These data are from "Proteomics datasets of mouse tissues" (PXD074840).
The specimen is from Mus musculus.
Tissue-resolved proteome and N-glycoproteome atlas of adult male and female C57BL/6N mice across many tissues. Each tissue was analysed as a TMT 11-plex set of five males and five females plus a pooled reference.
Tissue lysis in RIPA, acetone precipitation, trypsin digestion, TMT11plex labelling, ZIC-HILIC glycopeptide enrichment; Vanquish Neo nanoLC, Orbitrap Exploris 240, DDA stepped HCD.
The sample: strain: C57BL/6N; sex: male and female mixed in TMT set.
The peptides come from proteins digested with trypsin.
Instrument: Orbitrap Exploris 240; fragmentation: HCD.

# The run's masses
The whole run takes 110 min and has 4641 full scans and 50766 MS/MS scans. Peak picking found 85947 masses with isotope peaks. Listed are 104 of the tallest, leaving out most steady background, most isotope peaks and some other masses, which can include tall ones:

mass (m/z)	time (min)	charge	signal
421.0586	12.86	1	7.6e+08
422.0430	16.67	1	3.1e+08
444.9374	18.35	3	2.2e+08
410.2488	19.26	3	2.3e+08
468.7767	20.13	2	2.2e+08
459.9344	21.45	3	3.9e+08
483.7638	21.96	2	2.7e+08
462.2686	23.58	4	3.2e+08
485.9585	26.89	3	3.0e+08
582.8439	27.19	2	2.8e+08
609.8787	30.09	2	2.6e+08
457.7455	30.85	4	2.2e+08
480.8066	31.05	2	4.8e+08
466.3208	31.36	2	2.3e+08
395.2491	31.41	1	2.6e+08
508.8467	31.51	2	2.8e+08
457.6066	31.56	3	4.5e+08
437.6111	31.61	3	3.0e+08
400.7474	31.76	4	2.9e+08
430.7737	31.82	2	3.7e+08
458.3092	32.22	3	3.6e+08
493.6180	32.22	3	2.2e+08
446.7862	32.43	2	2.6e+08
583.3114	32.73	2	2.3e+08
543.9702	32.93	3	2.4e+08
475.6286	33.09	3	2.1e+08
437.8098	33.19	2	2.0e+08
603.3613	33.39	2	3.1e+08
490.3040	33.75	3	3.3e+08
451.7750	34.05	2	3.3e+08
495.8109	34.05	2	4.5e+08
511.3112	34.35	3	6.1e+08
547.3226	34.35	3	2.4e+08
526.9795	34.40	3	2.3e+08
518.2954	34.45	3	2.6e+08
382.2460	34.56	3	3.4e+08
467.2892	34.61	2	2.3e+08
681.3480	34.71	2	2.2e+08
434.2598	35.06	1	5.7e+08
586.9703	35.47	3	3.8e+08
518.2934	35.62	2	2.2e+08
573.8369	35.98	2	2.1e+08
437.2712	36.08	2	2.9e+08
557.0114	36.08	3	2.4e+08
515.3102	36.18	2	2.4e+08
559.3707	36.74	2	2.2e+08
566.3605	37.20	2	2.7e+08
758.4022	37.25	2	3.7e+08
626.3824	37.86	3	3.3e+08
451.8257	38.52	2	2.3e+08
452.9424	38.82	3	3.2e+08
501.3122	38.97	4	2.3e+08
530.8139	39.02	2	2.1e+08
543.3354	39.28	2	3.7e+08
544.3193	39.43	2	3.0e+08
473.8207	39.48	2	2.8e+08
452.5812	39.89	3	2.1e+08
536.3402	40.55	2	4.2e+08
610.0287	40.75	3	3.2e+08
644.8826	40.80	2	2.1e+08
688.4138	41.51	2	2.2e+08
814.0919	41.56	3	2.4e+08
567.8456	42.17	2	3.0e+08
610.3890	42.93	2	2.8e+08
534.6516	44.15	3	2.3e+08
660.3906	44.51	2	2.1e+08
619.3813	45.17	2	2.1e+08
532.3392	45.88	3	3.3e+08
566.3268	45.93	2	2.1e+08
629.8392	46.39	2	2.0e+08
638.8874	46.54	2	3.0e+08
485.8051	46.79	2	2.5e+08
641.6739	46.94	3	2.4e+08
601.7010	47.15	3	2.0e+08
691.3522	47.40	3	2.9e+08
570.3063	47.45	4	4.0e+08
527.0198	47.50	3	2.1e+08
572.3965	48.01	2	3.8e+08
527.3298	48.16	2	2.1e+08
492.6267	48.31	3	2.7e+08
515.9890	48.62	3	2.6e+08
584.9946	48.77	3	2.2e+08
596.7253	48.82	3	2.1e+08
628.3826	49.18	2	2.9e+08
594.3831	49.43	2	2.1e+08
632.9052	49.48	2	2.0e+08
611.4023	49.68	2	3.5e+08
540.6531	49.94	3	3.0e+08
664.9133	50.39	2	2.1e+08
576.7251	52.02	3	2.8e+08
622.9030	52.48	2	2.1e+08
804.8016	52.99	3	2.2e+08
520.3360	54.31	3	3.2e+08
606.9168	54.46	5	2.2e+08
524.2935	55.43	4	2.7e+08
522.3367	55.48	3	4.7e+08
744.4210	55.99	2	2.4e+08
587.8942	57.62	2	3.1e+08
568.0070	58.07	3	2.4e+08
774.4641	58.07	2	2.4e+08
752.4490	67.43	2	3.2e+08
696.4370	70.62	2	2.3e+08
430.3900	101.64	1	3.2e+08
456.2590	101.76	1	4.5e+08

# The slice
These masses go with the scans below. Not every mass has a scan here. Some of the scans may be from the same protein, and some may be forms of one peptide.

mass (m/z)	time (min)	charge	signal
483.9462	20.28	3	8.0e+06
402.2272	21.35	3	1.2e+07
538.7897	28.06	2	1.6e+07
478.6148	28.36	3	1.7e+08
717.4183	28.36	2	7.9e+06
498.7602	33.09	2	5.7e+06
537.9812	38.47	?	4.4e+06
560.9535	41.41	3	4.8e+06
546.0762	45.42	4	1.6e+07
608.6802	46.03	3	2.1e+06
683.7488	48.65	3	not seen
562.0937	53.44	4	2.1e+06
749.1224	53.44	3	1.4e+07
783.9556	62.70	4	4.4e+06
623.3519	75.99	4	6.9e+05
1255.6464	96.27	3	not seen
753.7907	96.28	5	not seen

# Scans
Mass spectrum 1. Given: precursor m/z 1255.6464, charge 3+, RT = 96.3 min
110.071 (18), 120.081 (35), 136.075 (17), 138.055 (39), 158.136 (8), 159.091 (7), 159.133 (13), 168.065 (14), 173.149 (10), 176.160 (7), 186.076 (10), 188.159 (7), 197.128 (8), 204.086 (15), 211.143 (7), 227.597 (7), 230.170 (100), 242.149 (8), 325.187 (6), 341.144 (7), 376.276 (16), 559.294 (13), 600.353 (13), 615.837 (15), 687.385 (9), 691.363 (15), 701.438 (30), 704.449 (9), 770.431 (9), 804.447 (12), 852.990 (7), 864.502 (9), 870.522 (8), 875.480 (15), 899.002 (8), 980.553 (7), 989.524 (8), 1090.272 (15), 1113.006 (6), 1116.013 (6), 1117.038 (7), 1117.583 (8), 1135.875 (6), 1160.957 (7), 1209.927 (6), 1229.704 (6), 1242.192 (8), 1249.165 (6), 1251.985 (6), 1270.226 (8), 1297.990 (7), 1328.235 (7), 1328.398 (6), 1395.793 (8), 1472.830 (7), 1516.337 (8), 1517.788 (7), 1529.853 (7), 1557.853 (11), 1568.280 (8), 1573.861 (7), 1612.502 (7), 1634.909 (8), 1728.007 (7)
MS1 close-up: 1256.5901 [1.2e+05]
Best candidate: [TMT6plex]-AFAGDIANQLATDAVQIFGGYGFNTEYPVEK[TMT6plex] - very likely
From: Medium-chain specific acyl-CoA dehydrogenase, mitochondrial (Acadm, P45952)
Assigned peaks:
110.071 18 ?
120.081 35 Imm-F
136.075 17 Imm-Y
138.055 39 ?
158.136 8 ?
159.091 7 ?
159.133 13 ?
168.065 14 ?
173.149 10 ?
176.160 7 ?
186.076 10 ?
188.159 7 ?
197.128 8 ?
204.086 15 ?
211.143 7 ?
227.597 7 ?
230.170 100 cleaved tag
242.149 8 ?
325.187 6 ?
341.144 7 ?
376.276 16 y1
559.294 13 ?
600.353 13 ?
615.837 15 ?
687.385 9 ?
691.363 15 b5
701.438 30 y4
704.449 9 ?
770.431 9 ?
804.447 12 b6
852.990 7 ?
864.502 9 y5
870.522 8 ?
875.480 15 b7
899.002 8 ?
980.553 7 ?
989.524 8 b8
1090.272 15 ?
1113.006 6 ?
1116.013 6 ?
1117.038 7 ?
1117.583 8 b9
1135.875 6 ?
1160.957 7 ?
1209.927 6 ?
1229.704 6 ?
1242.192 8 ?
1249.165 6 ?
1251.985 6 ?
1270.226 8 ?
1297.990 7 ?
1328.235 7 ?
1328.398 6 ?
1395.793 8 ?
1472.830 7 ?
1516.337 8 ?
1517.788 7 b13
1529.853 7 ?
1557.853 11 ?
1568.280 8 ?
1573.861 7 ?
1612.502 7 ?
1634.909 8 ?
1728.007 7 ?

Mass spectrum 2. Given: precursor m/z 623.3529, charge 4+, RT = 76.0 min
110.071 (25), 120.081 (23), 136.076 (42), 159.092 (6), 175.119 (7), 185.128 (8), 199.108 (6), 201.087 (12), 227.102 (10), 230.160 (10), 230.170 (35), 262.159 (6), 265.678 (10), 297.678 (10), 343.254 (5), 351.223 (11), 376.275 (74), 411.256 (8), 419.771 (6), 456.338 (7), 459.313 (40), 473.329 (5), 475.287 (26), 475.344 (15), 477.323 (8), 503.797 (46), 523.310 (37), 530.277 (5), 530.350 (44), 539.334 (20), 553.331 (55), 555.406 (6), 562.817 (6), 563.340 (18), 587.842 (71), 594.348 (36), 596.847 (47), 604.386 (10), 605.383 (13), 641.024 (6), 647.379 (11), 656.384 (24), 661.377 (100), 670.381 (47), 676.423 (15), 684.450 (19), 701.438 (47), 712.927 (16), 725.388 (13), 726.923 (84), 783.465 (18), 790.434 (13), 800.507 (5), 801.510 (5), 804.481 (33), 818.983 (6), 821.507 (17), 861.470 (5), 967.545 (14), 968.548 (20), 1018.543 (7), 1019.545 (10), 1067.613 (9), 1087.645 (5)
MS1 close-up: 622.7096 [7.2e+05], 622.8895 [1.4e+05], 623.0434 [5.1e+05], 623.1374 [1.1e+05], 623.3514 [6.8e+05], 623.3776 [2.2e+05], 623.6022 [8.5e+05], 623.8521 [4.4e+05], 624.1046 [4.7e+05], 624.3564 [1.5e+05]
Best candidate: [TMT6plex]-LLVEHQGVSFLLAEMAM[Oxidation]K[TMT6plex] - near certain
From: Medium-chain specific acyl-CoA dehydrogenase, mitochondrial (Acadm, P45952)
Assigned peaks:
110.071 25 Imm-H
120.081 23 Imm-F
136.076 42 ?
159.092 6 ?
175.119 7 ?
185.128 8 internal-LA
199.108 6 ?
201.087 12 internal-AE
227.102 10 ?
230.160 10 y2-CH4SO++
230.170 35 cleaved tag
262.159 6 y2++
265.678 10 y3-CH4SO++
297.678 10 y3++
343.254 5 b1
351.223 11 ?
376.275 74 y1
411.256 8 b5++
419.771 6 ?
456.338 7 b2
459.313 40 y2-CH4SO
473.329 5 ?
475.287 26 b6++
475.344 15 ?
477.323 8 ?
503.797 46 b7++
523.310 37 y2
530.277 5 ?
530.350 44 y3-CH4SO
539.334 20 ?
553.331 55 b8++
555.406 6 b3
562.817 6 ?
563.340 18 ?
587.842 71 b9-H2O++
594.348 36 y3
596.847 47 b9++
604.386 10 ?
605.383 13 ?
641.024 6 ?
647.379 11 ?
656.384 24 ?
661.377 100 b10-H2O++
670.381 47 b10++
676.423 15 ?
684.450 19 b4
701.438 47 ?
712.927 16 ?
725.388 13 y4
726.923 84 b11++
783.465 18 b12++
790.434 13 y5-CH4SO
800.507 5 ?
801.510 5 ?
804.481 33 ?
818.983 6 b13++
821.507 17 b5
861.470 5 y6-CH4SO
967.545 14 ?
968.548 20 ?
1018.543 7 ?
1019.545 10 ?
1067.613 9 ?
1087.645 5 b8-H2O
Probably co-isolated: [TMT6plex]-FSVLQYVVPEVK[TMT6plex], charge 3, m/z 622.71; its peaks: 475.344 -> y2, 563.340 -> b3, 604.386 -> y3, 676.423 -> b4, 701.438 -> y4, 800.507 -> y5, 804.481 -> b5, 967.545 -> b6

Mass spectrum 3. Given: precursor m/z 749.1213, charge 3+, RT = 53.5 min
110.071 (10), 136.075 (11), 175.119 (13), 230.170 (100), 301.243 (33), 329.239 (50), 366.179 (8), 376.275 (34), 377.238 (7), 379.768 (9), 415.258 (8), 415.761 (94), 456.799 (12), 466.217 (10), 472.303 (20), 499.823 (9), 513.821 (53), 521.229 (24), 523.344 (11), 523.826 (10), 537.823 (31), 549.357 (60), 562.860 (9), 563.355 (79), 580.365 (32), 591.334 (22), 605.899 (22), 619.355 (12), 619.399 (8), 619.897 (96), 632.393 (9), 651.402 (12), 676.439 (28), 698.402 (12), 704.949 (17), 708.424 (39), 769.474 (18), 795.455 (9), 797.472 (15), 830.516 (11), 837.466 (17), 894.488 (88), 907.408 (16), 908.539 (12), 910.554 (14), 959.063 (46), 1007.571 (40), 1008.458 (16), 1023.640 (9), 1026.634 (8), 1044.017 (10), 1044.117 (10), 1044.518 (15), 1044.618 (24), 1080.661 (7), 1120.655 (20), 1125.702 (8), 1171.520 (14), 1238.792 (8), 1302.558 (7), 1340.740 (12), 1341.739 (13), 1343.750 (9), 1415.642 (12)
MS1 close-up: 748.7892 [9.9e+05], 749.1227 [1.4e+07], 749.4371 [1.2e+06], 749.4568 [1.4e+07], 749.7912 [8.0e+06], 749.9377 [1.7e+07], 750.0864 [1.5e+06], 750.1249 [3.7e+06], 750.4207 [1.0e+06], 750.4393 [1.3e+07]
Best candidate: [TMT6plex]-VPK[TMT6plex]ENVLIGEGAGFK[TMT6plex] - near certain
From: Medium-chain specific acyl-CoA dehydrogenase, mitochondrial (Acadm, P45952)
Assigned peaks:
110.071 10 ?
136.075 11 ?
175.119 13 ?
230.170 100 cleaved tag
301.243 33 a1
329.239 50 b1
366.179 8 ?
376.275 34 y1
377.238 7 ?
379.768 9 ?
415.258 8 ?
415.761 94 ?
456.799 12 b4++
466.217 10 ?
472.303 20 ?
499.823 9 ?
513.821 53 b5++
521.229 24 ?
523.344 11 y2
523.826 10 ?
537.823 31 ?
549.357 60 ?
562.860 9 ?
563.355 79 b6++
580.365 32 y3
591.334 22 ?
605.899 22 ?
619.355 12 ?
619.399 8 ?
619.897 96 b7++
632.393 9 ?
651.402 12 y4
676.439 28 b8++
698.402 12 internal-PK[TMT6plex]EN
704.949 17 b9++
708.424 39 y5
769.474 18 b10++
795.455 9 ?
797.472 15 internal-PK[TMT6plex]ENV
830.516 11 ?
837.466 17 y6
894.488 88 y7
907.408 16 ?
908.539 12 ?
910.554 14 internal-PK[TMT6plex]ENVL
959.063 46 y14++
1007.571 40 y8
1008.458 16 ?
1023.640 9 ?
1026.634 8 b5
1044.017 10 ?
1044.117 10 ?
1044.518 15 ?
1044.618 24 ?
1080.661 7 ?
1120.655 20 y9
1125.702 8 b6
1171.520 14 ?
1238.792 8 b7
1302.558 7 ?
1340.740 12 ?
1341.739 13 ?
1343.750 9 ?
1415.642 12 ?
Probably co-isolated: [TMT6plex]-K[TMT6plex]GADIMYTGTLDC[Carbamidomethyl]WR, charge 3, m/z 749.06; its peaks: 175.119 -> y1, 521.229 -> y3, 830.516 -> b4, 907.408 -> y7, 1008.458 -> y8, 1171.520 -> y9, 1302.558 -> y10, 1415.642 -> y11

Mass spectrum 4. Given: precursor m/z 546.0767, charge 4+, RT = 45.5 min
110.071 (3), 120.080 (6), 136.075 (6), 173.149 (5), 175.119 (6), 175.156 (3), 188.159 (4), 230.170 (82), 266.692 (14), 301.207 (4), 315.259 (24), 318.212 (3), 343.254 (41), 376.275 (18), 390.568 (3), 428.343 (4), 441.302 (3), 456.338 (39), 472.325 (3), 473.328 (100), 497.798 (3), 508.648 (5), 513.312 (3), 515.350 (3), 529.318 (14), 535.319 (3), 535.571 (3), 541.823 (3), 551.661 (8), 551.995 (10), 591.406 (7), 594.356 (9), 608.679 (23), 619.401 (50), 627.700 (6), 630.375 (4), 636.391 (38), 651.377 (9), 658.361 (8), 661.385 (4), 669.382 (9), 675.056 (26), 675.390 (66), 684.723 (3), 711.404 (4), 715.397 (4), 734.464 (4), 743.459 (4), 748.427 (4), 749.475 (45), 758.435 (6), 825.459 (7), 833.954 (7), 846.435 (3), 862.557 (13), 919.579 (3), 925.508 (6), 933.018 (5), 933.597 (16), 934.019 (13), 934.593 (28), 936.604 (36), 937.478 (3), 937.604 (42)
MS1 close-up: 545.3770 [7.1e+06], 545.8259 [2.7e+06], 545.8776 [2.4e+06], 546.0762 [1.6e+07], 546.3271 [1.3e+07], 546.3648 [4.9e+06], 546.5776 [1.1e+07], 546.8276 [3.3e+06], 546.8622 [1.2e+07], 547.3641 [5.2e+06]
Best candidate: [TMT6plex]-ALDEATK[TMT6plex]YALDRK[TMT6plex] - very likely
From: Medium-chain specific acyl-CoA dehydrogenase, mitochondrial (Acadm, P45952)
Assigned peaks:
110.071 3 ?
120.080 6 ?
136.075 6 Imm-Y
173.149 5 ?
175.119 6 ?
175.156 3 ?
188.159 4 ?
230.170 82 cleaved tag
266.692 14 y2++
301.207 4 b1
315.259 24 ?
318.212 3 ?
343.254 41 ?
376.275 18 y1
390.568 3 ?
428.343 4 ?
441.302 3 ?
456.338 39 ?
472.325 3 ?
473.328 100 ?
497.798 3 y6++
508.648 5 y9+++
513.312 3 ?
515.350 3 y2-NH3
529.318 14 b3
535.319 3 ?
535.571 3 ?
541.823 3 p-NH3++++
551.661 8 y10+++
551.995 10 y10+++ M+1
591.406 7 ?
594.356 9 b7++
608.679 23 ?
619.401 50 ?
627.700 6 y12+++
630.375 4 y3-NH3
636.391 38 ?
651.377 9 ?
658.361 8 b4
661.385 4 ?
669.382 9 ?
675.056 26 ?
675.390 66 ?
684.723 3 ?
711.404 4 b9++
715.397 4 ?
734.464 4 ?
743.459 4 y4-NH3
748.427 4 ?
749.475 45 ?
758.435 6 ?
825.459 7 b11++
833.954 7 ?
846.435 3 ?
862.557 13 ?
919.579 3 ?
925.508 6 ?
933.018 5 ?
933.597 16 ?
934.019 13 ?
934.593 28 ?
936.604 36 ?
937.478 3 ?
937.604 42 ?

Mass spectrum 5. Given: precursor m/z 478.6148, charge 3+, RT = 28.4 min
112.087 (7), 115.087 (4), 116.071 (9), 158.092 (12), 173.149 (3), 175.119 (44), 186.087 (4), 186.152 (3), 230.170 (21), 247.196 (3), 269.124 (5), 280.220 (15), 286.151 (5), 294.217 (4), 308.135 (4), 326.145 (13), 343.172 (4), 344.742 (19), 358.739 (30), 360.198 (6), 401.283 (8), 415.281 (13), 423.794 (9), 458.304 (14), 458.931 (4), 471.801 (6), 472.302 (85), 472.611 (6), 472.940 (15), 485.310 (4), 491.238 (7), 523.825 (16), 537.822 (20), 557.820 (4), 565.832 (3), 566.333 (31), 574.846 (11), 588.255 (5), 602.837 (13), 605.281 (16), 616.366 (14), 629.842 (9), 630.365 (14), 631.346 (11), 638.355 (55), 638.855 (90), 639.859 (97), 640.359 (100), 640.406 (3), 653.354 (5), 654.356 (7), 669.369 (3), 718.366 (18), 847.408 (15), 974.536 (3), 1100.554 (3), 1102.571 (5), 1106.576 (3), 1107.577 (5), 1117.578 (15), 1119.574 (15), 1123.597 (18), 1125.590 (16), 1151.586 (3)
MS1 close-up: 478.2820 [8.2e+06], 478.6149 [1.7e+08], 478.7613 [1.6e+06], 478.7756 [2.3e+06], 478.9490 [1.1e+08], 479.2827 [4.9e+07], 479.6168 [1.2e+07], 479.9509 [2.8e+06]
Best candidate: [TMT6plex]-K[TMT6plex]ELNMGQR - near certain
From: Medium-chain specific acyl-CoA dehydrogenase, mitochondrial (Acadm, P45952)
Assigned peaks:
112.087 7 Imm-R-NH3
115.087 4 ?
116.071 9 ?
158.092 12 y1-NH3
173.149 3 ?
175.119 44 y1
186.087 4 ?
186.152 3 ?
230.170 21 cleaved tag
247.196 3 ?
269.124 5 ?
280.220 15 ?
286.151 5 y2-NH3
294.217 4 b1++
308.135 4 ?
326.145 13 ?
343.172 4 y3-NH3
344.742 19 ?
358.739 30 b2++
360.198 6 y3
401.283 8 ?
415.281 13 b3++
423.794 9 ?
458.304 14 ?
458.931 4 ?
471.801 6 ?
472.302 85 b4++
472.611 6 p-H2O+++
472.940 15 p-NH3+++
485.310 4 ?
491.238 7 y4
523.825 16 ?
537.822 20 b5++
557.820 4 b6-NH3++
565.832 3 ?
566.333 31 b6++
574.846 11 ?
588.255 5 y5-NH3
602.837 13 ?
605.281 16 y5
616.366 14 ?
629.842 9 ?
630.365 14 b7++
631.346 11 ?
638.355 55 ?
638.855 90 ?
639.859 97 ?
640.359 100 ?
640.406 3 ?
653.354 5 ?
654.356 7 ?
669.369 3 ?
718.366 18 y6
847.408 15 y7
974.536 3 ?
1100.554 3 ?
1102.571 5 ?
1106.576 3 ?
1107.577 5 ?
1117.578 15 ?
1119.574 15 ?
1123.597 18 ?
1125.590 16 ?
1151.586 3 ?

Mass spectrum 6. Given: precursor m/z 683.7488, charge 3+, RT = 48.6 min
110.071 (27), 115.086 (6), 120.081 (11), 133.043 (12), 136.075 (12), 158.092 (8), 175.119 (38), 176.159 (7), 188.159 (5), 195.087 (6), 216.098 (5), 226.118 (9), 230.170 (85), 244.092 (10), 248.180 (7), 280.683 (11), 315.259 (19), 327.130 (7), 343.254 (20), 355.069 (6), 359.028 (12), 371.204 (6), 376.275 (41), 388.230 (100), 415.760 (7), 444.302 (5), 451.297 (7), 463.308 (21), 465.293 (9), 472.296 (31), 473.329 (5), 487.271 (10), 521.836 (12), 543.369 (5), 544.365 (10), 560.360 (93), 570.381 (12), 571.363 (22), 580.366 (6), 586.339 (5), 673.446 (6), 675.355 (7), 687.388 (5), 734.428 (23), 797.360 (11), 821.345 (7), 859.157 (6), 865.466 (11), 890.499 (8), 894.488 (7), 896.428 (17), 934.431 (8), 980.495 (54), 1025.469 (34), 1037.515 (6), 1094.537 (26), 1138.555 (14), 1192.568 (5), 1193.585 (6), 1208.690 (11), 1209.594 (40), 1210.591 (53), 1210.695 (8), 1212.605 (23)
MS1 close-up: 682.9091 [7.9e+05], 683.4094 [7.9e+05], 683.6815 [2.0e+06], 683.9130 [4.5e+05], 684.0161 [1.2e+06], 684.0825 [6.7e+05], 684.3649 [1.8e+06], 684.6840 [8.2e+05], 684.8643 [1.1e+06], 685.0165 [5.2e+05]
Against scan 3, the neutral mass is about 196.12 Da lighter. The peaks in common include scan 3's y1, y3 and y7. Shifted by that mass, divided by the ion's charge: scan 3's b5++ to 415.760 (b3++ here), b6++ to 465.293 (b4++ here), b7++ to 521.836 (b5++ here).
Best candidate: [TMT6plex]-K[TMT6plex]ENVLIGEGAGFK[TMT6plex] - likely
From: Medium-chain specific acyl-CoA dehydrogenase, mitochondrial (Acadm, P45952), if the peptide is right
Assigned peaks:
110.071 27 ?
115.086 6 ?
120.081 11 Imm-F
133.043 12 ?
136.075 12 ?
158.092 8 ?
175.119 38 ?
176.159 7 ?
188.159 5 ?
195.087 6 ?
216.098 5 ?
226.118 9 ?
230.170 85 cleaved tag
244.092 10 ?
248.180 7 ?
280.683 11 ?
315.259 19 ?
327.130 7 ?
343.254 20 ?
355.069 6 ?
359.028 12 ?
371.204 6 ?
376.275 41 y1
388.230 100 ?
415.760 7 b3++
444.302 5 ?
451.297 7 ?
463.308 21 ?
465.293 9 b4++
472.296 31 ?
473.329 5 ?
487.271 10 ?
521.836 12 b5++
543.369 5 ?
544.365 10 ?
560.360 93 ?
570.381 12 ?
571.363 22 ?
580.366 6 y3
586.339 5 ?
673.446 6 ?
675.355 7 ?
687.388 5 ?
734.428 23 ?
797.360 11 ?
821.345 7 ?
859.157 6 ?
865.466 11 ?
890.499 8 ?
894.488 7 y7
896.428 17 ?
934.431 8 ?
980.495 54 ?
1025.469 34 ?
1037.515 6 ?
1094.537 26 ?
1138.555 14 ?
1192.568 5 ?
1193.585 6 ?
1208.690 11 ?
1209.594 40 ?
1210.591 53 ?
1210.695 8 ?
1212.605 23 ?

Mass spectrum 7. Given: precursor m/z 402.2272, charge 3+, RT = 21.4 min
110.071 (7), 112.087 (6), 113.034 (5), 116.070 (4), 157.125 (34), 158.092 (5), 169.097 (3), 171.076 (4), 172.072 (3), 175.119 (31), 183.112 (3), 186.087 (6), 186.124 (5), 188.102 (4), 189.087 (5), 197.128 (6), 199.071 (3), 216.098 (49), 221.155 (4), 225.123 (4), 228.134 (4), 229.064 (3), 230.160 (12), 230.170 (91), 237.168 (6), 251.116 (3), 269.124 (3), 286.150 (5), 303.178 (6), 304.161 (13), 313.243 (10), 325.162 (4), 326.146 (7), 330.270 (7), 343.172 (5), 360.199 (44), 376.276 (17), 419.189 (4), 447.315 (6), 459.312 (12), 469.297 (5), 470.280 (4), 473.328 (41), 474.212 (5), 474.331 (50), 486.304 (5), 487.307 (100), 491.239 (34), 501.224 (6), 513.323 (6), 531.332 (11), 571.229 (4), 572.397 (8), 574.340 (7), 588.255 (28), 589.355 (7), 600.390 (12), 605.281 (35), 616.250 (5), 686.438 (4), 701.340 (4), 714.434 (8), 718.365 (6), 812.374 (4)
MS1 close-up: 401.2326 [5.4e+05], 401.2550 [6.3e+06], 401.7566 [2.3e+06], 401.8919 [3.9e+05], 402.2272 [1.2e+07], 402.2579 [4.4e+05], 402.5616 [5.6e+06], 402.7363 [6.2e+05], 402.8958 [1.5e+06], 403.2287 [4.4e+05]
Relative to scan 5, this peptide measures about 229.16 Da lighter. Recurring here: that scan's y1, y3, y4, y5 and y6.
Best candidate: K[TMT6plex]ELNMGQR - likely; or [TMT6plex]-KELNMGQR - long shot
The doubt is over which residue is modified.
From: Medium-chain specific acyl-CoA dehydrogenase, mitochondrial (Acadm, P45952)
Assigned peaks (first sequence):
110.071 7 ?
112.087 6 Imm-R-NH3
113.034 5 ?
116.070 4 ?
157.125 34 ?
158.092 5 y1-NH3
169.097 3 ?
171.076 4 ?
172.072 3 ?
175.119 31 y1
183.112 3 ?
186.087 6 internal-GQ
186.124 5 ?
188.102 4 ?
189.087 5 ?
197.128 6 ?
199.071 3 ?
216.098 49 ?
221.155 4 ?
225.123 4 ?
228.134 4 internal-LN
229.064 3 ?
230.160 12 ?
230.170 91 cleaved tag
237.168 6 ?
251.116 3 ?
269.124 3 ?
286.150 5 y2-NH3
303.178 6 y2
304.161 13 ?
313.243 10 ?
325.162 4 ?
326.146 7 ?
330.270 7 a1
343.172 5 y3-NH3
360.199 44 y3
376.276 17 ?
419.189 4 ?
447.315 6 ?
459.312 12 a2
469.297 5 b2-H2O
470.280 4 b2-NH3
473.328 41 ?
474.212 5 y4-NH3
474.331 50 ?
486.304 5 ?
487.307 100 b2
491.239 34 y4
501.224 6 ?
513.323 6 ?
531.332 11 ?
571.229 4 ?
572.397 8 a3
574.340 7 ?
588.255 28 y5-NH3
589.355 7 ?
600.390 12 b3
605.281 35 y5
616.250 5 ?
686.438 4 a4
701.340 4 y6-NH3
714.434 8 b4
718.365 6 y6
812.374 4 ?

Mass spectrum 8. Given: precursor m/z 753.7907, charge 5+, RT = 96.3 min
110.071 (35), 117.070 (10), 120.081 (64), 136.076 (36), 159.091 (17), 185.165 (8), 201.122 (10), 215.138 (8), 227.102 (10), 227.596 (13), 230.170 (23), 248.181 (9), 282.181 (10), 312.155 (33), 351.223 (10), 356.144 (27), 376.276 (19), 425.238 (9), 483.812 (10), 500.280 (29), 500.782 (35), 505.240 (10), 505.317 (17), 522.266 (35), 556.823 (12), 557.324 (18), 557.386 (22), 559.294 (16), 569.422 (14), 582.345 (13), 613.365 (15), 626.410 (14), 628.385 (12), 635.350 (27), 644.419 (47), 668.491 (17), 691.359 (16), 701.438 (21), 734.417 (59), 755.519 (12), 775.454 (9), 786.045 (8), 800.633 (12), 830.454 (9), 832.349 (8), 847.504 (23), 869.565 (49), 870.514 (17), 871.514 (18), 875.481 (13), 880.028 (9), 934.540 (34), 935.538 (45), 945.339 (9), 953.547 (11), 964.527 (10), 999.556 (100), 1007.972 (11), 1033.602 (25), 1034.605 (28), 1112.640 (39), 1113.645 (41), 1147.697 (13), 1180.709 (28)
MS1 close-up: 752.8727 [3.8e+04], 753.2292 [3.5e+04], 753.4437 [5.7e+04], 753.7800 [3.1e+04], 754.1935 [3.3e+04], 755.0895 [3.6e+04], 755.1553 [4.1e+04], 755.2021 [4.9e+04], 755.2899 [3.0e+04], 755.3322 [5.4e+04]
The same neutral mass as scan 1, in a different charge state and at about the same time. Recurring here: that scan's b5, b7, y1 and y4.
Best candidate: [TMT6plex]-AFAGDIANQLATDAVQIFGGYGFNTEYPVEK[TMT6plex] - toss-up
From: Medium-chain specific acyl-CoA dehydrogenase, mitochondrial (Acadm, P45952), if the peptide is right
Assigned peaks:
110.071 35 ?
117.070 10 ?
120.081 64 Imm-F
136.076 36 Imm-Y
159.091 17 ?
185.165 8 ?
201.122 10 ?
215.138 8 ?
227.102 10 ?
227.596 13 ?
230.170 23 cleaved tag
248.181 9 ?
282.181 10 ?
312.155 33 ?
351.223 10 y4++
356.144 27 ?
376.276 19 y1
425.238 9 ?
483.812 10 ?
500.280 29 ?
500.782 35 ?
505.240 10 ?
505.317 17 y2
522.266 35 ?
556.823 12 ?
557.324 18 ?
557.386 22 ?
559.294 16 ?
569.422 14 ?
582.345 13 ?
613.365 15 ?
626.410 14 ?
628.385 12 ?
635.350 27 ?
644.419 47 ?
668.491 17 ?
691.359 16 b5
701.438 21 y4
734.417 59 ?
755.519 12 ?
775.454 9 ?
786.045 8 ?
800.633 12 ?
830.454 9 ?
832.349 8 ?
847.504 23 ?
869.565 49 ?
870.514 17 ?
871.514 18 ?
875.481 13 b7
880.028 9 ?
934.540 34 ?
935.538 45 ?
945.339 9 ?
953.547 11 ?
964.527 10 ?
999.556 100 ?
1007.972 11 ?
1033.602 25 ?
1034.605 28 ?
1112.640 39 ?
1113.645 41 ?
1147.697 13 ?
1180.709 28 ?

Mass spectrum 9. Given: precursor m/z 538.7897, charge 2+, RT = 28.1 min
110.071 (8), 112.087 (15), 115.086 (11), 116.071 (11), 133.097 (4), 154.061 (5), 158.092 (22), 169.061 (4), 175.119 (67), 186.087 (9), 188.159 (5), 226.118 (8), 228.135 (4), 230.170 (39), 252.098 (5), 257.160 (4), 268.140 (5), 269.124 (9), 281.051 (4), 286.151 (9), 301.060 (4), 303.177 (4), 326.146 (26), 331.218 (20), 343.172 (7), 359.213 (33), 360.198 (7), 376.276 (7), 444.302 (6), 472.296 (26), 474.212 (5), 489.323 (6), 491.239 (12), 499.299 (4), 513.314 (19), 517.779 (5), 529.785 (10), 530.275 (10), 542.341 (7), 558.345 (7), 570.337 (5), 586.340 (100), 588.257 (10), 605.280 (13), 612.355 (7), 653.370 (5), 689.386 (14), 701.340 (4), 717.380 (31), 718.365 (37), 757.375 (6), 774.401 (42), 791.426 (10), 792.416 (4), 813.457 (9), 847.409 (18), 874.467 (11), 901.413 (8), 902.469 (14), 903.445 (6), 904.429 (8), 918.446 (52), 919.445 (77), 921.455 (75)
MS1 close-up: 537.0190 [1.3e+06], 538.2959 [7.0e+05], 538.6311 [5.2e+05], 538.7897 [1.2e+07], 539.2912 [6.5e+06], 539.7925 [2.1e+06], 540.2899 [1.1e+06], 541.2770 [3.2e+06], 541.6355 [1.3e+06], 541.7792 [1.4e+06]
Against scan 5, this peptide measures about 357.26 Da lighter. Recurring here: scan 5's y1, y3, y4, y5 and y6.
Best candidate: [TMT6plex]-ELNMGQR - near certain
From: Medium-chain specific acyl-CoA dehydrogenase, mitochondrial (Acadm, P45952)
Assigned peaks:
110.071 8 ?
112.087 15 Imm-R-NH3
115.086 11 ?
116.071 11 ?
133.097 4 ?
154.061 5 ?
158.092 22 y1-NH3
169.061 4 ?
175.119 67 y1
186.087 9 internal-GQ
188.159 5 ?
226.118 8 ?
228.135 4 internal-LN
230.170 39 cleaved tag
252.098 5 ?
257.160 4 ?
268.140 5 ?
269.124 9 ?
281.051 4 ?
286.151 9 y2-NH3
301.060 4 ?
303.177 4 y2
326.146 26 ?
331.218 20 a1
343.172 7 y3-NH3
359.213 33 b1
360.198 7 y3
376.276 7 ?
444.302 6 a2
472.296 26 b2
474.212 5 y4-NH3
489.323 6 ?
491.239 12 y4
499.299 4 ?
513.314 19 ?
517.779 5 ?
529.785 10 p-H2O++
530.275 10 p-NH3++
542.341 7 ?
558.345 7 a3
570.337 5 ?
586.340 100 b3
588.257 10 y5-NH3
605.280 13 y5
612.355 7 ?
653.370 5 ?
689.386 14 a4
701.340 4 y6-NH3
717.380 31 b4
718.365 37 y6
757.375 6 b5-NH3
774.401 42 b5
791.426 10 ?
792.416 4 ?
813.457 9 ?
847.409 18 ?
874.467 11 ?
901.413 8 ?
902.469 14 ?
903.445 6 ?
904.429 8 ?
918.446 52 ?
919.445 77 ?
921.455 75 ?

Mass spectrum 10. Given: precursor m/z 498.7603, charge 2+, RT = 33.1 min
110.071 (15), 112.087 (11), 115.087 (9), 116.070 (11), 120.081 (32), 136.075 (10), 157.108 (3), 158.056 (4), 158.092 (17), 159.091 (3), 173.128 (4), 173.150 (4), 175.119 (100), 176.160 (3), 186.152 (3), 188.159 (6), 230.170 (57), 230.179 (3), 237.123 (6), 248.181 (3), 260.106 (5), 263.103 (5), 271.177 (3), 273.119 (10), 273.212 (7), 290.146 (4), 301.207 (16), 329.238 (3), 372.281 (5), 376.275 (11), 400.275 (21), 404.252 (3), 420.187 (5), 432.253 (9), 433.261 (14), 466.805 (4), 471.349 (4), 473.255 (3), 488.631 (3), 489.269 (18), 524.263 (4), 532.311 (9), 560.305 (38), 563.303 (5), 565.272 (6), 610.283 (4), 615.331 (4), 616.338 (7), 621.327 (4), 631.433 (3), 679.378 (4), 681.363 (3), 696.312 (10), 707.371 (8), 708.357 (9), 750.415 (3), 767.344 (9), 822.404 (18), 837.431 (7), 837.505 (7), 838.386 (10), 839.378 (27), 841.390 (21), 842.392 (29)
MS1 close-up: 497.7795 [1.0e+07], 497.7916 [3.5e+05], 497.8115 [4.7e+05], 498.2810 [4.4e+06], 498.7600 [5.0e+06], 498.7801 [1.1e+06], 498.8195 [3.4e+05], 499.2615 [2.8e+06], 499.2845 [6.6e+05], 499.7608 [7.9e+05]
Best candidate: [TMT6plex]-AMGAFDR - near certain
From: Medium-chain specific acyl-CoA dehydrogenase, mitochondrial (Acadm, P45952)
Assigned peaks:
110.071 15 ?
112.087 11 Imm-R-NH3
115.087 9 ?
116.070 11 ?
120.081 32 Imm-F
136.075 10 ?
157.108 3 y1-H2O
158.056 4 ?
158.092 17 y1-NH3
159.091 3 ?
173.128 4 ?
173.150 4 ?
175.119 100 y1
176.160 3 ?
186.152 3 ?
188.159 6 ?
230.170 57 cleaved tag
230.179 3 ?
237.123 6 ?
248.181 3 ?
260.106 5 internal-MGA
263.103 5 internal-FD
271.177 3 ?
273.119 10 y2-NH3
273.212 7 a1
290.146 4 y2
301.207 16 b1
329.238 3 ?
372.281 5 ?
376.275 11 ?
400.275 21 ?
404.252 3 a2
420.187 5 y3-NH3
432.253 9 ?
433.261 14 ?
466.805 4 ?
471.349 4 ?
473.255 3 ?
488.631 3 ?
489.269 18 b3
524.263 4 ?
532.311 9 a4
560.305 38 b4
563.303 5 ?
565.272 6 y5
610.283 4 ?
615.331 4 ?
616.338 7 ?
621.327 4 ?
631.433 3 ?
679.378 4 a5
681.363 3 ?
696.312 10 y6
707.371 8 b5
708.357 9 ?
750.415 3 ?
767.344 9 ?
822.404 18 b6
837.431 7 ?
837.505 7 ?
838.386 10 ?
839.378 27 ?
841.390 21 ?
842.392 29 ?

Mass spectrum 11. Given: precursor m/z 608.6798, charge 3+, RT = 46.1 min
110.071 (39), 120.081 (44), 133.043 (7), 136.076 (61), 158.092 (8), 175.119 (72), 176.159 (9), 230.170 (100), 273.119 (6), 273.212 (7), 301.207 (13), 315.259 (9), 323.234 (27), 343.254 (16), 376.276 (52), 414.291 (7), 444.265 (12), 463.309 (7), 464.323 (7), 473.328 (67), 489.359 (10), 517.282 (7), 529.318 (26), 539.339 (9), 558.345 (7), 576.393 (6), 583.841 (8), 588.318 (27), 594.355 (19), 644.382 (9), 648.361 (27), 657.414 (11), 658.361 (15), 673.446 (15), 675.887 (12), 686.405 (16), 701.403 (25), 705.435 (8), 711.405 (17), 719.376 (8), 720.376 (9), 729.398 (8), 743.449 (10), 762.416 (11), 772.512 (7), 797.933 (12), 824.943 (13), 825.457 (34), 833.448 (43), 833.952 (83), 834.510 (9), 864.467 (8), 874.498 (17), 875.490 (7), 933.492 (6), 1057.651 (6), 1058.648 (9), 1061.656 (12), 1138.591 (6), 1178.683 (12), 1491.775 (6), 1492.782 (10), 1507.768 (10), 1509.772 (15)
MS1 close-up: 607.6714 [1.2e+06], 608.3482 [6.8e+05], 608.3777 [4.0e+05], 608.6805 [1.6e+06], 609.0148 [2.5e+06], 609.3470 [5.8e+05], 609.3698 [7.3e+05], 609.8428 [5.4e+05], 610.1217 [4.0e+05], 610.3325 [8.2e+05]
Relative to scan 4, the neutral mass is about 357.26 Da lighter. The peaks in common include scan 4's b1, b3, b4, b7++, b9++ and b11++.
Best candidate: [TMT6plex]-ALDEATK[TMT6plex]YALDR - near certain
From: Medium-chain specific acyl-CoA dehydrogenase, mitochondrial (Acadm, P45952)
Assigned peaks:
110.071 39 ?
120.081 44 ?
133.043 7 ?
136.076 61 Imm-Y
158.092 8 y1-NH3
175.119 72 y1
176.159 9 ?
230.170 100 cleaved tag
273.119 6 y2-NH3
273.212 7 a1
301.207 13 b1
315.259 9 ?
323.234 27 ?
343.254 16 ?
376.276 52 ?
414.291 7 b2
444.265 12 ?
463.309 7 ?
464.323 7 ?
473.328 67 ?
489.359 10 ?
517.282 7 ?
529.318 26 b3
539.339 9 ?
558.345 7 ?
576.393 6 ?
583.841 8 y8++
588.318 27 ?
594.355 19 b7++
644.382 9 ?
648.361 27 y9++
657.414 11 ?
658.361 15 b4
673.446 15 ?
675.887 12 b8++
686.405 16 ?
701.403 25 a5
705.435 8 ?
711.405 17 b9++
719.376 8 ?
720.376 9 ?
729.398 8 b5
743.449 10 ?
762.416 11 y11++
772.512 7 ?
797.933 12 ?
824.943 13 ?
825.457 34 b11++
833.448 43 ?
833.952 83 ?
834.510 9 ?
864.467 8 ?
874.498 17 ?
875.490 7 ?
933.492 6 ?
1057.651 6 ?
1058.648 9 ?
1061.656 12 ?
1138.591 6 ?
1178.683 12 ?
1491.775 6 ?
1492.782 10 ?
1507.768 10 ?
1509.772 15 ?

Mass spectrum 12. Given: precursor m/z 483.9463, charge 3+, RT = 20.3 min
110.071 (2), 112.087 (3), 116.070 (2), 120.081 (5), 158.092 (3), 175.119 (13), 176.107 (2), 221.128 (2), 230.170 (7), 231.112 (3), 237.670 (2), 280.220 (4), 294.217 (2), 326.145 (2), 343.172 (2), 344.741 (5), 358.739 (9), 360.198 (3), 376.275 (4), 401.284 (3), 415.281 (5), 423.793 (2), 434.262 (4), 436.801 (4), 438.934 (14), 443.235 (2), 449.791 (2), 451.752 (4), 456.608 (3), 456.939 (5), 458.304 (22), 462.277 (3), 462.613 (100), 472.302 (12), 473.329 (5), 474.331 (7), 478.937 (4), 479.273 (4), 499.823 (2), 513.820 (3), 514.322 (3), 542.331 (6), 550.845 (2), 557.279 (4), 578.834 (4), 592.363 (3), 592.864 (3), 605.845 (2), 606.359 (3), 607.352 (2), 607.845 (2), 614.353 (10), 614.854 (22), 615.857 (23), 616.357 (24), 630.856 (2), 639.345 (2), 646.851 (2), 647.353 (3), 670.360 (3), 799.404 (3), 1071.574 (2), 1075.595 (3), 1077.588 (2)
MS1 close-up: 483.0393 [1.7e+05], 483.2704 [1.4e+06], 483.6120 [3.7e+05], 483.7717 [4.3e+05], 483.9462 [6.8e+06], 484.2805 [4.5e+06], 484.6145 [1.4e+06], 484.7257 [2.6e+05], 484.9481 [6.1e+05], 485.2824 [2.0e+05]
Relative to scan 5, the neutral mass is about 15.99 Da heavier. Recurring here: that scan's b1++, b2++, b3++, b4++, y1 and y3.
Best candidate: [TMT6plex]-K[TMT6plex]ELNM[Oxidation]GQR - very likely
From: Medium-chain specific acyl-CoA dehydrogenase, mitochondrial (Acadm, P45952)
Assigned peaks:
110.071 2 ?
112.087 3 Imm-R-NH3
116.070 2 ?
120.081 5 ?
158.092 3 y1-NH3
175.119 13 y1
176.107 2 ?
221.128 2 ?
230.170 7 cleaved tag
231.112 3 ?
237.670 2 ?
280.220 4 ?
294.217 2 b1++
326.145 2 ?
343.172 2 y3-NH3
344.741 5 ?
358.739 9 b2++
360.198 3 y3
376.275 4 ?
401.284 3 ?
415.281 5 b3++
423.793 2 ?
434.262 4 ?
436.801 4 ?
438.934 14 ?
443.235 2 y4-CH4SO
449.791 2 ?
451.752 4 ?
456.608 3 ?
456.939 5 ?
458.304 22 ?
462.277 3 ?
462.613 100 p-CH4SO+++
472.302 12 b4++
473.329 5 ?
474.331 7 ?
478.937 4 ?
479.273 4 ?
499.823 2 ?
513.820 3 ?
514.322 3 ?
542.331 6 ?
550.845 2 ?
557.279 4 y5-CH4SO
578.834 4 ?
592.363 3 ?
592.864 3 ?
605.845 2 ?
606.359 3 ?
607.352 2 ?
607.845 2 ?
614.353 10 ?
614.854 22 ?
615.857 23 ?
616.357 24 ?
630.856 2 ?
639.345 2 ?
646.851 2 ?
647.353 3 ?
670.360 3 y6-CH4SO
799.404 3 y7-CH4SO
1071.574 2 ?
1075.595 3 ?
1077.588 2 ?

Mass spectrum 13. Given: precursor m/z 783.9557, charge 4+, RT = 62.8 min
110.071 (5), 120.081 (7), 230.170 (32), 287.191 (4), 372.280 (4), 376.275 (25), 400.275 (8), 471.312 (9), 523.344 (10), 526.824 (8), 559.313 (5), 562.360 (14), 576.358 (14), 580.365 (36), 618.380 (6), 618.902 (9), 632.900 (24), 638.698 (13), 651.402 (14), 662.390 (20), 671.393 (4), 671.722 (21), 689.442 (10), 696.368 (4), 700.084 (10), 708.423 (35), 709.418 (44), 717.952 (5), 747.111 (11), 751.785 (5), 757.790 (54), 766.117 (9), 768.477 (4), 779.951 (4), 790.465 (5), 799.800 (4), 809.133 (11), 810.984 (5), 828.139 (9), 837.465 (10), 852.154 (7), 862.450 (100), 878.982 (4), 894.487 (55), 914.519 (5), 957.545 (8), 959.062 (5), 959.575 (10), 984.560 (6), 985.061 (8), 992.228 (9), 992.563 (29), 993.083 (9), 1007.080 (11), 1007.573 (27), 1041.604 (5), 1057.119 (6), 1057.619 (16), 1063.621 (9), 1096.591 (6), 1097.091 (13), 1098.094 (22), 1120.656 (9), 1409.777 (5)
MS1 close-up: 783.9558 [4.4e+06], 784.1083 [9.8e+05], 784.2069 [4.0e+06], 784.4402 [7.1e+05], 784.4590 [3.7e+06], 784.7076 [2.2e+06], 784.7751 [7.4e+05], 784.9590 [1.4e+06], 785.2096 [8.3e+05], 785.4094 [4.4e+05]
Against scan 3, the neutral mass is about 887.45 Da heavier. Shared peaks include scan 3's y3, y4, y5, y6, y7, y8, y9 and y14++. Shifted by that mass, divided by the ion's charge: that scan's b5++ to 957.545 (b13++ here), b6++ to 1007.080 (b14++ here), b7++ to 1063.621 (b15++ here).
Best candidate: [TMT6plex]-GIAFEDVRVPK[TMT6plex]ENVLIGEGAGFK[TMT6plex] - near certain
From: Medium-chain specific acyl-CoA dehydrogenase, mitochondrial (Acadm, P45952)
Assigned peaks:
110.071 5 ?
120.081 7 Imm-F
230.170 32 cleaved tag
287.191 4 b1
372.280 4 a2
376.275 25 y1
400.275 8 b2
471.312 9 b3
523.344 10 y2
526.824 8 ?
559.313 5 b8++
562.360 14 ?
576.358 14 ?
580.365 36 y3
618.380 6 b4
618.902 9 ?
632.900 24 ?
638.698 13 b13+++
651.402 14 y4
662.390 20 ?
671.393 4 ?
671.722 21 b14+++
689.442 10 ?
696.368 4 ?
700.084 10 ?
708.423 35 y5
709.418 44 b15+++
717.952 5 ?
747.111 11 b16+++
751.785 5 ?
757.790 54 y17+++
766.117 9 b17+++
768.477 4 ?
779.951 4 ?
790.465 5 ?
799.800 4 ?
809.133 11 b18+++
810.984 5 ?
828.139 9 b19+++
837.465 10 y6
852.154 7 ?
862.450 100 b6
878.982 4 ?
894.487 55 y7
914.519 5 ?
957.545 8 b13++
959.062 5 y14++
959.575 10 ?
984.560 6 ?
985.061 8 ?
992.228 9 ?
992.563 29 ?
993.083 9 ?
1007.080 11 b14++
1007.573 27 y8
1041.604 5 ?
1057.119 6 ?
1057.619 16 ?
1063.621 9 b15++
1096.591 6 ?
1097.091 13 ?
1098.094 22 ?
1120.656 9 y9
1409.777 5 ?

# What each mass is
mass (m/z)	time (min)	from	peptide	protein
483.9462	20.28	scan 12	[TMT6plex]-K[TMT6plex]ELNM[Oxidation]GQR	Acadm
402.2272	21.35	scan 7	K[TMT6plex]ELNMGQR (site uncertain)	Acadm
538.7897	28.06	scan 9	[TMT6plex]-ELNMGQR	Acadm
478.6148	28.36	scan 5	[TMT6plex]-K[TMT6plex]ELNMGQR	Acadm
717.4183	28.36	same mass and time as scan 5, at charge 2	[TMT6plex]-K[TMT6plex]ELNMGQR	Acadm
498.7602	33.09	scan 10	[TMT6plex]-AMGAFDR	Acadm
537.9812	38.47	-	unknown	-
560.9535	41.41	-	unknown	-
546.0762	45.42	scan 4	[TMT6plex]-ALDEATK[TMT6plex]YALDRK[TMT6plex]	Acadm
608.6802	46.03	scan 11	[TMT6plex]-ALDEATK[TMT6plex]YALDR	Acadm
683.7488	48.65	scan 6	[TMT6plex]-K[TMT6plex]ENVLIGEGAGFK[TMT6plex] (uncertain)	Acadm, if the peptide is right
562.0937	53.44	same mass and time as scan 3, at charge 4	[TMT6plex]-VPK[TMT6plex]ENVLIGEGAGFK[TMT6plex]	Acadm
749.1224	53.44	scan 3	[TMT6plex]-VPK[TMT6plex]ENVLIGEGAGFK[TMT6plex]	Acadm
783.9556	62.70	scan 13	[TMT6plex]-GIAFEDVRVPK[TMT6plex]ENVLIGEGAGFK[TMT6plex]	Acadm
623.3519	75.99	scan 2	[TMT6plex]-LLVEHQGVSFLLAEMAM[Oxidation]K[TMT6plex]	Acadm
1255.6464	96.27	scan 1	[TMT6plex]-AFAGDIANQLATDAVQIFGGYGFNTEYPVEK[TMT6plex]	Acadm
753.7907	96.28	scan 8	[TMT6plex]-AFAGDIANQLATDAVQIFGGYGFNTEYPVEK[TMT6plex] (uncertain)	Acadm, if the peptide is right

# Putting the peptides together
- Scans 1, 2, 3, 4, 5, 7, 9, 10, 11, 12 and 13: 9 peptides of Medium-chain specific acyl-CoA dehydrogenase, mitochondrial (Acadm, P45952). These scans cover residues 236-243, 249-271, 273-279, 295-307, 312-329 and 359-389 of its 421 residues. Scans 6 and 8 may belong here too.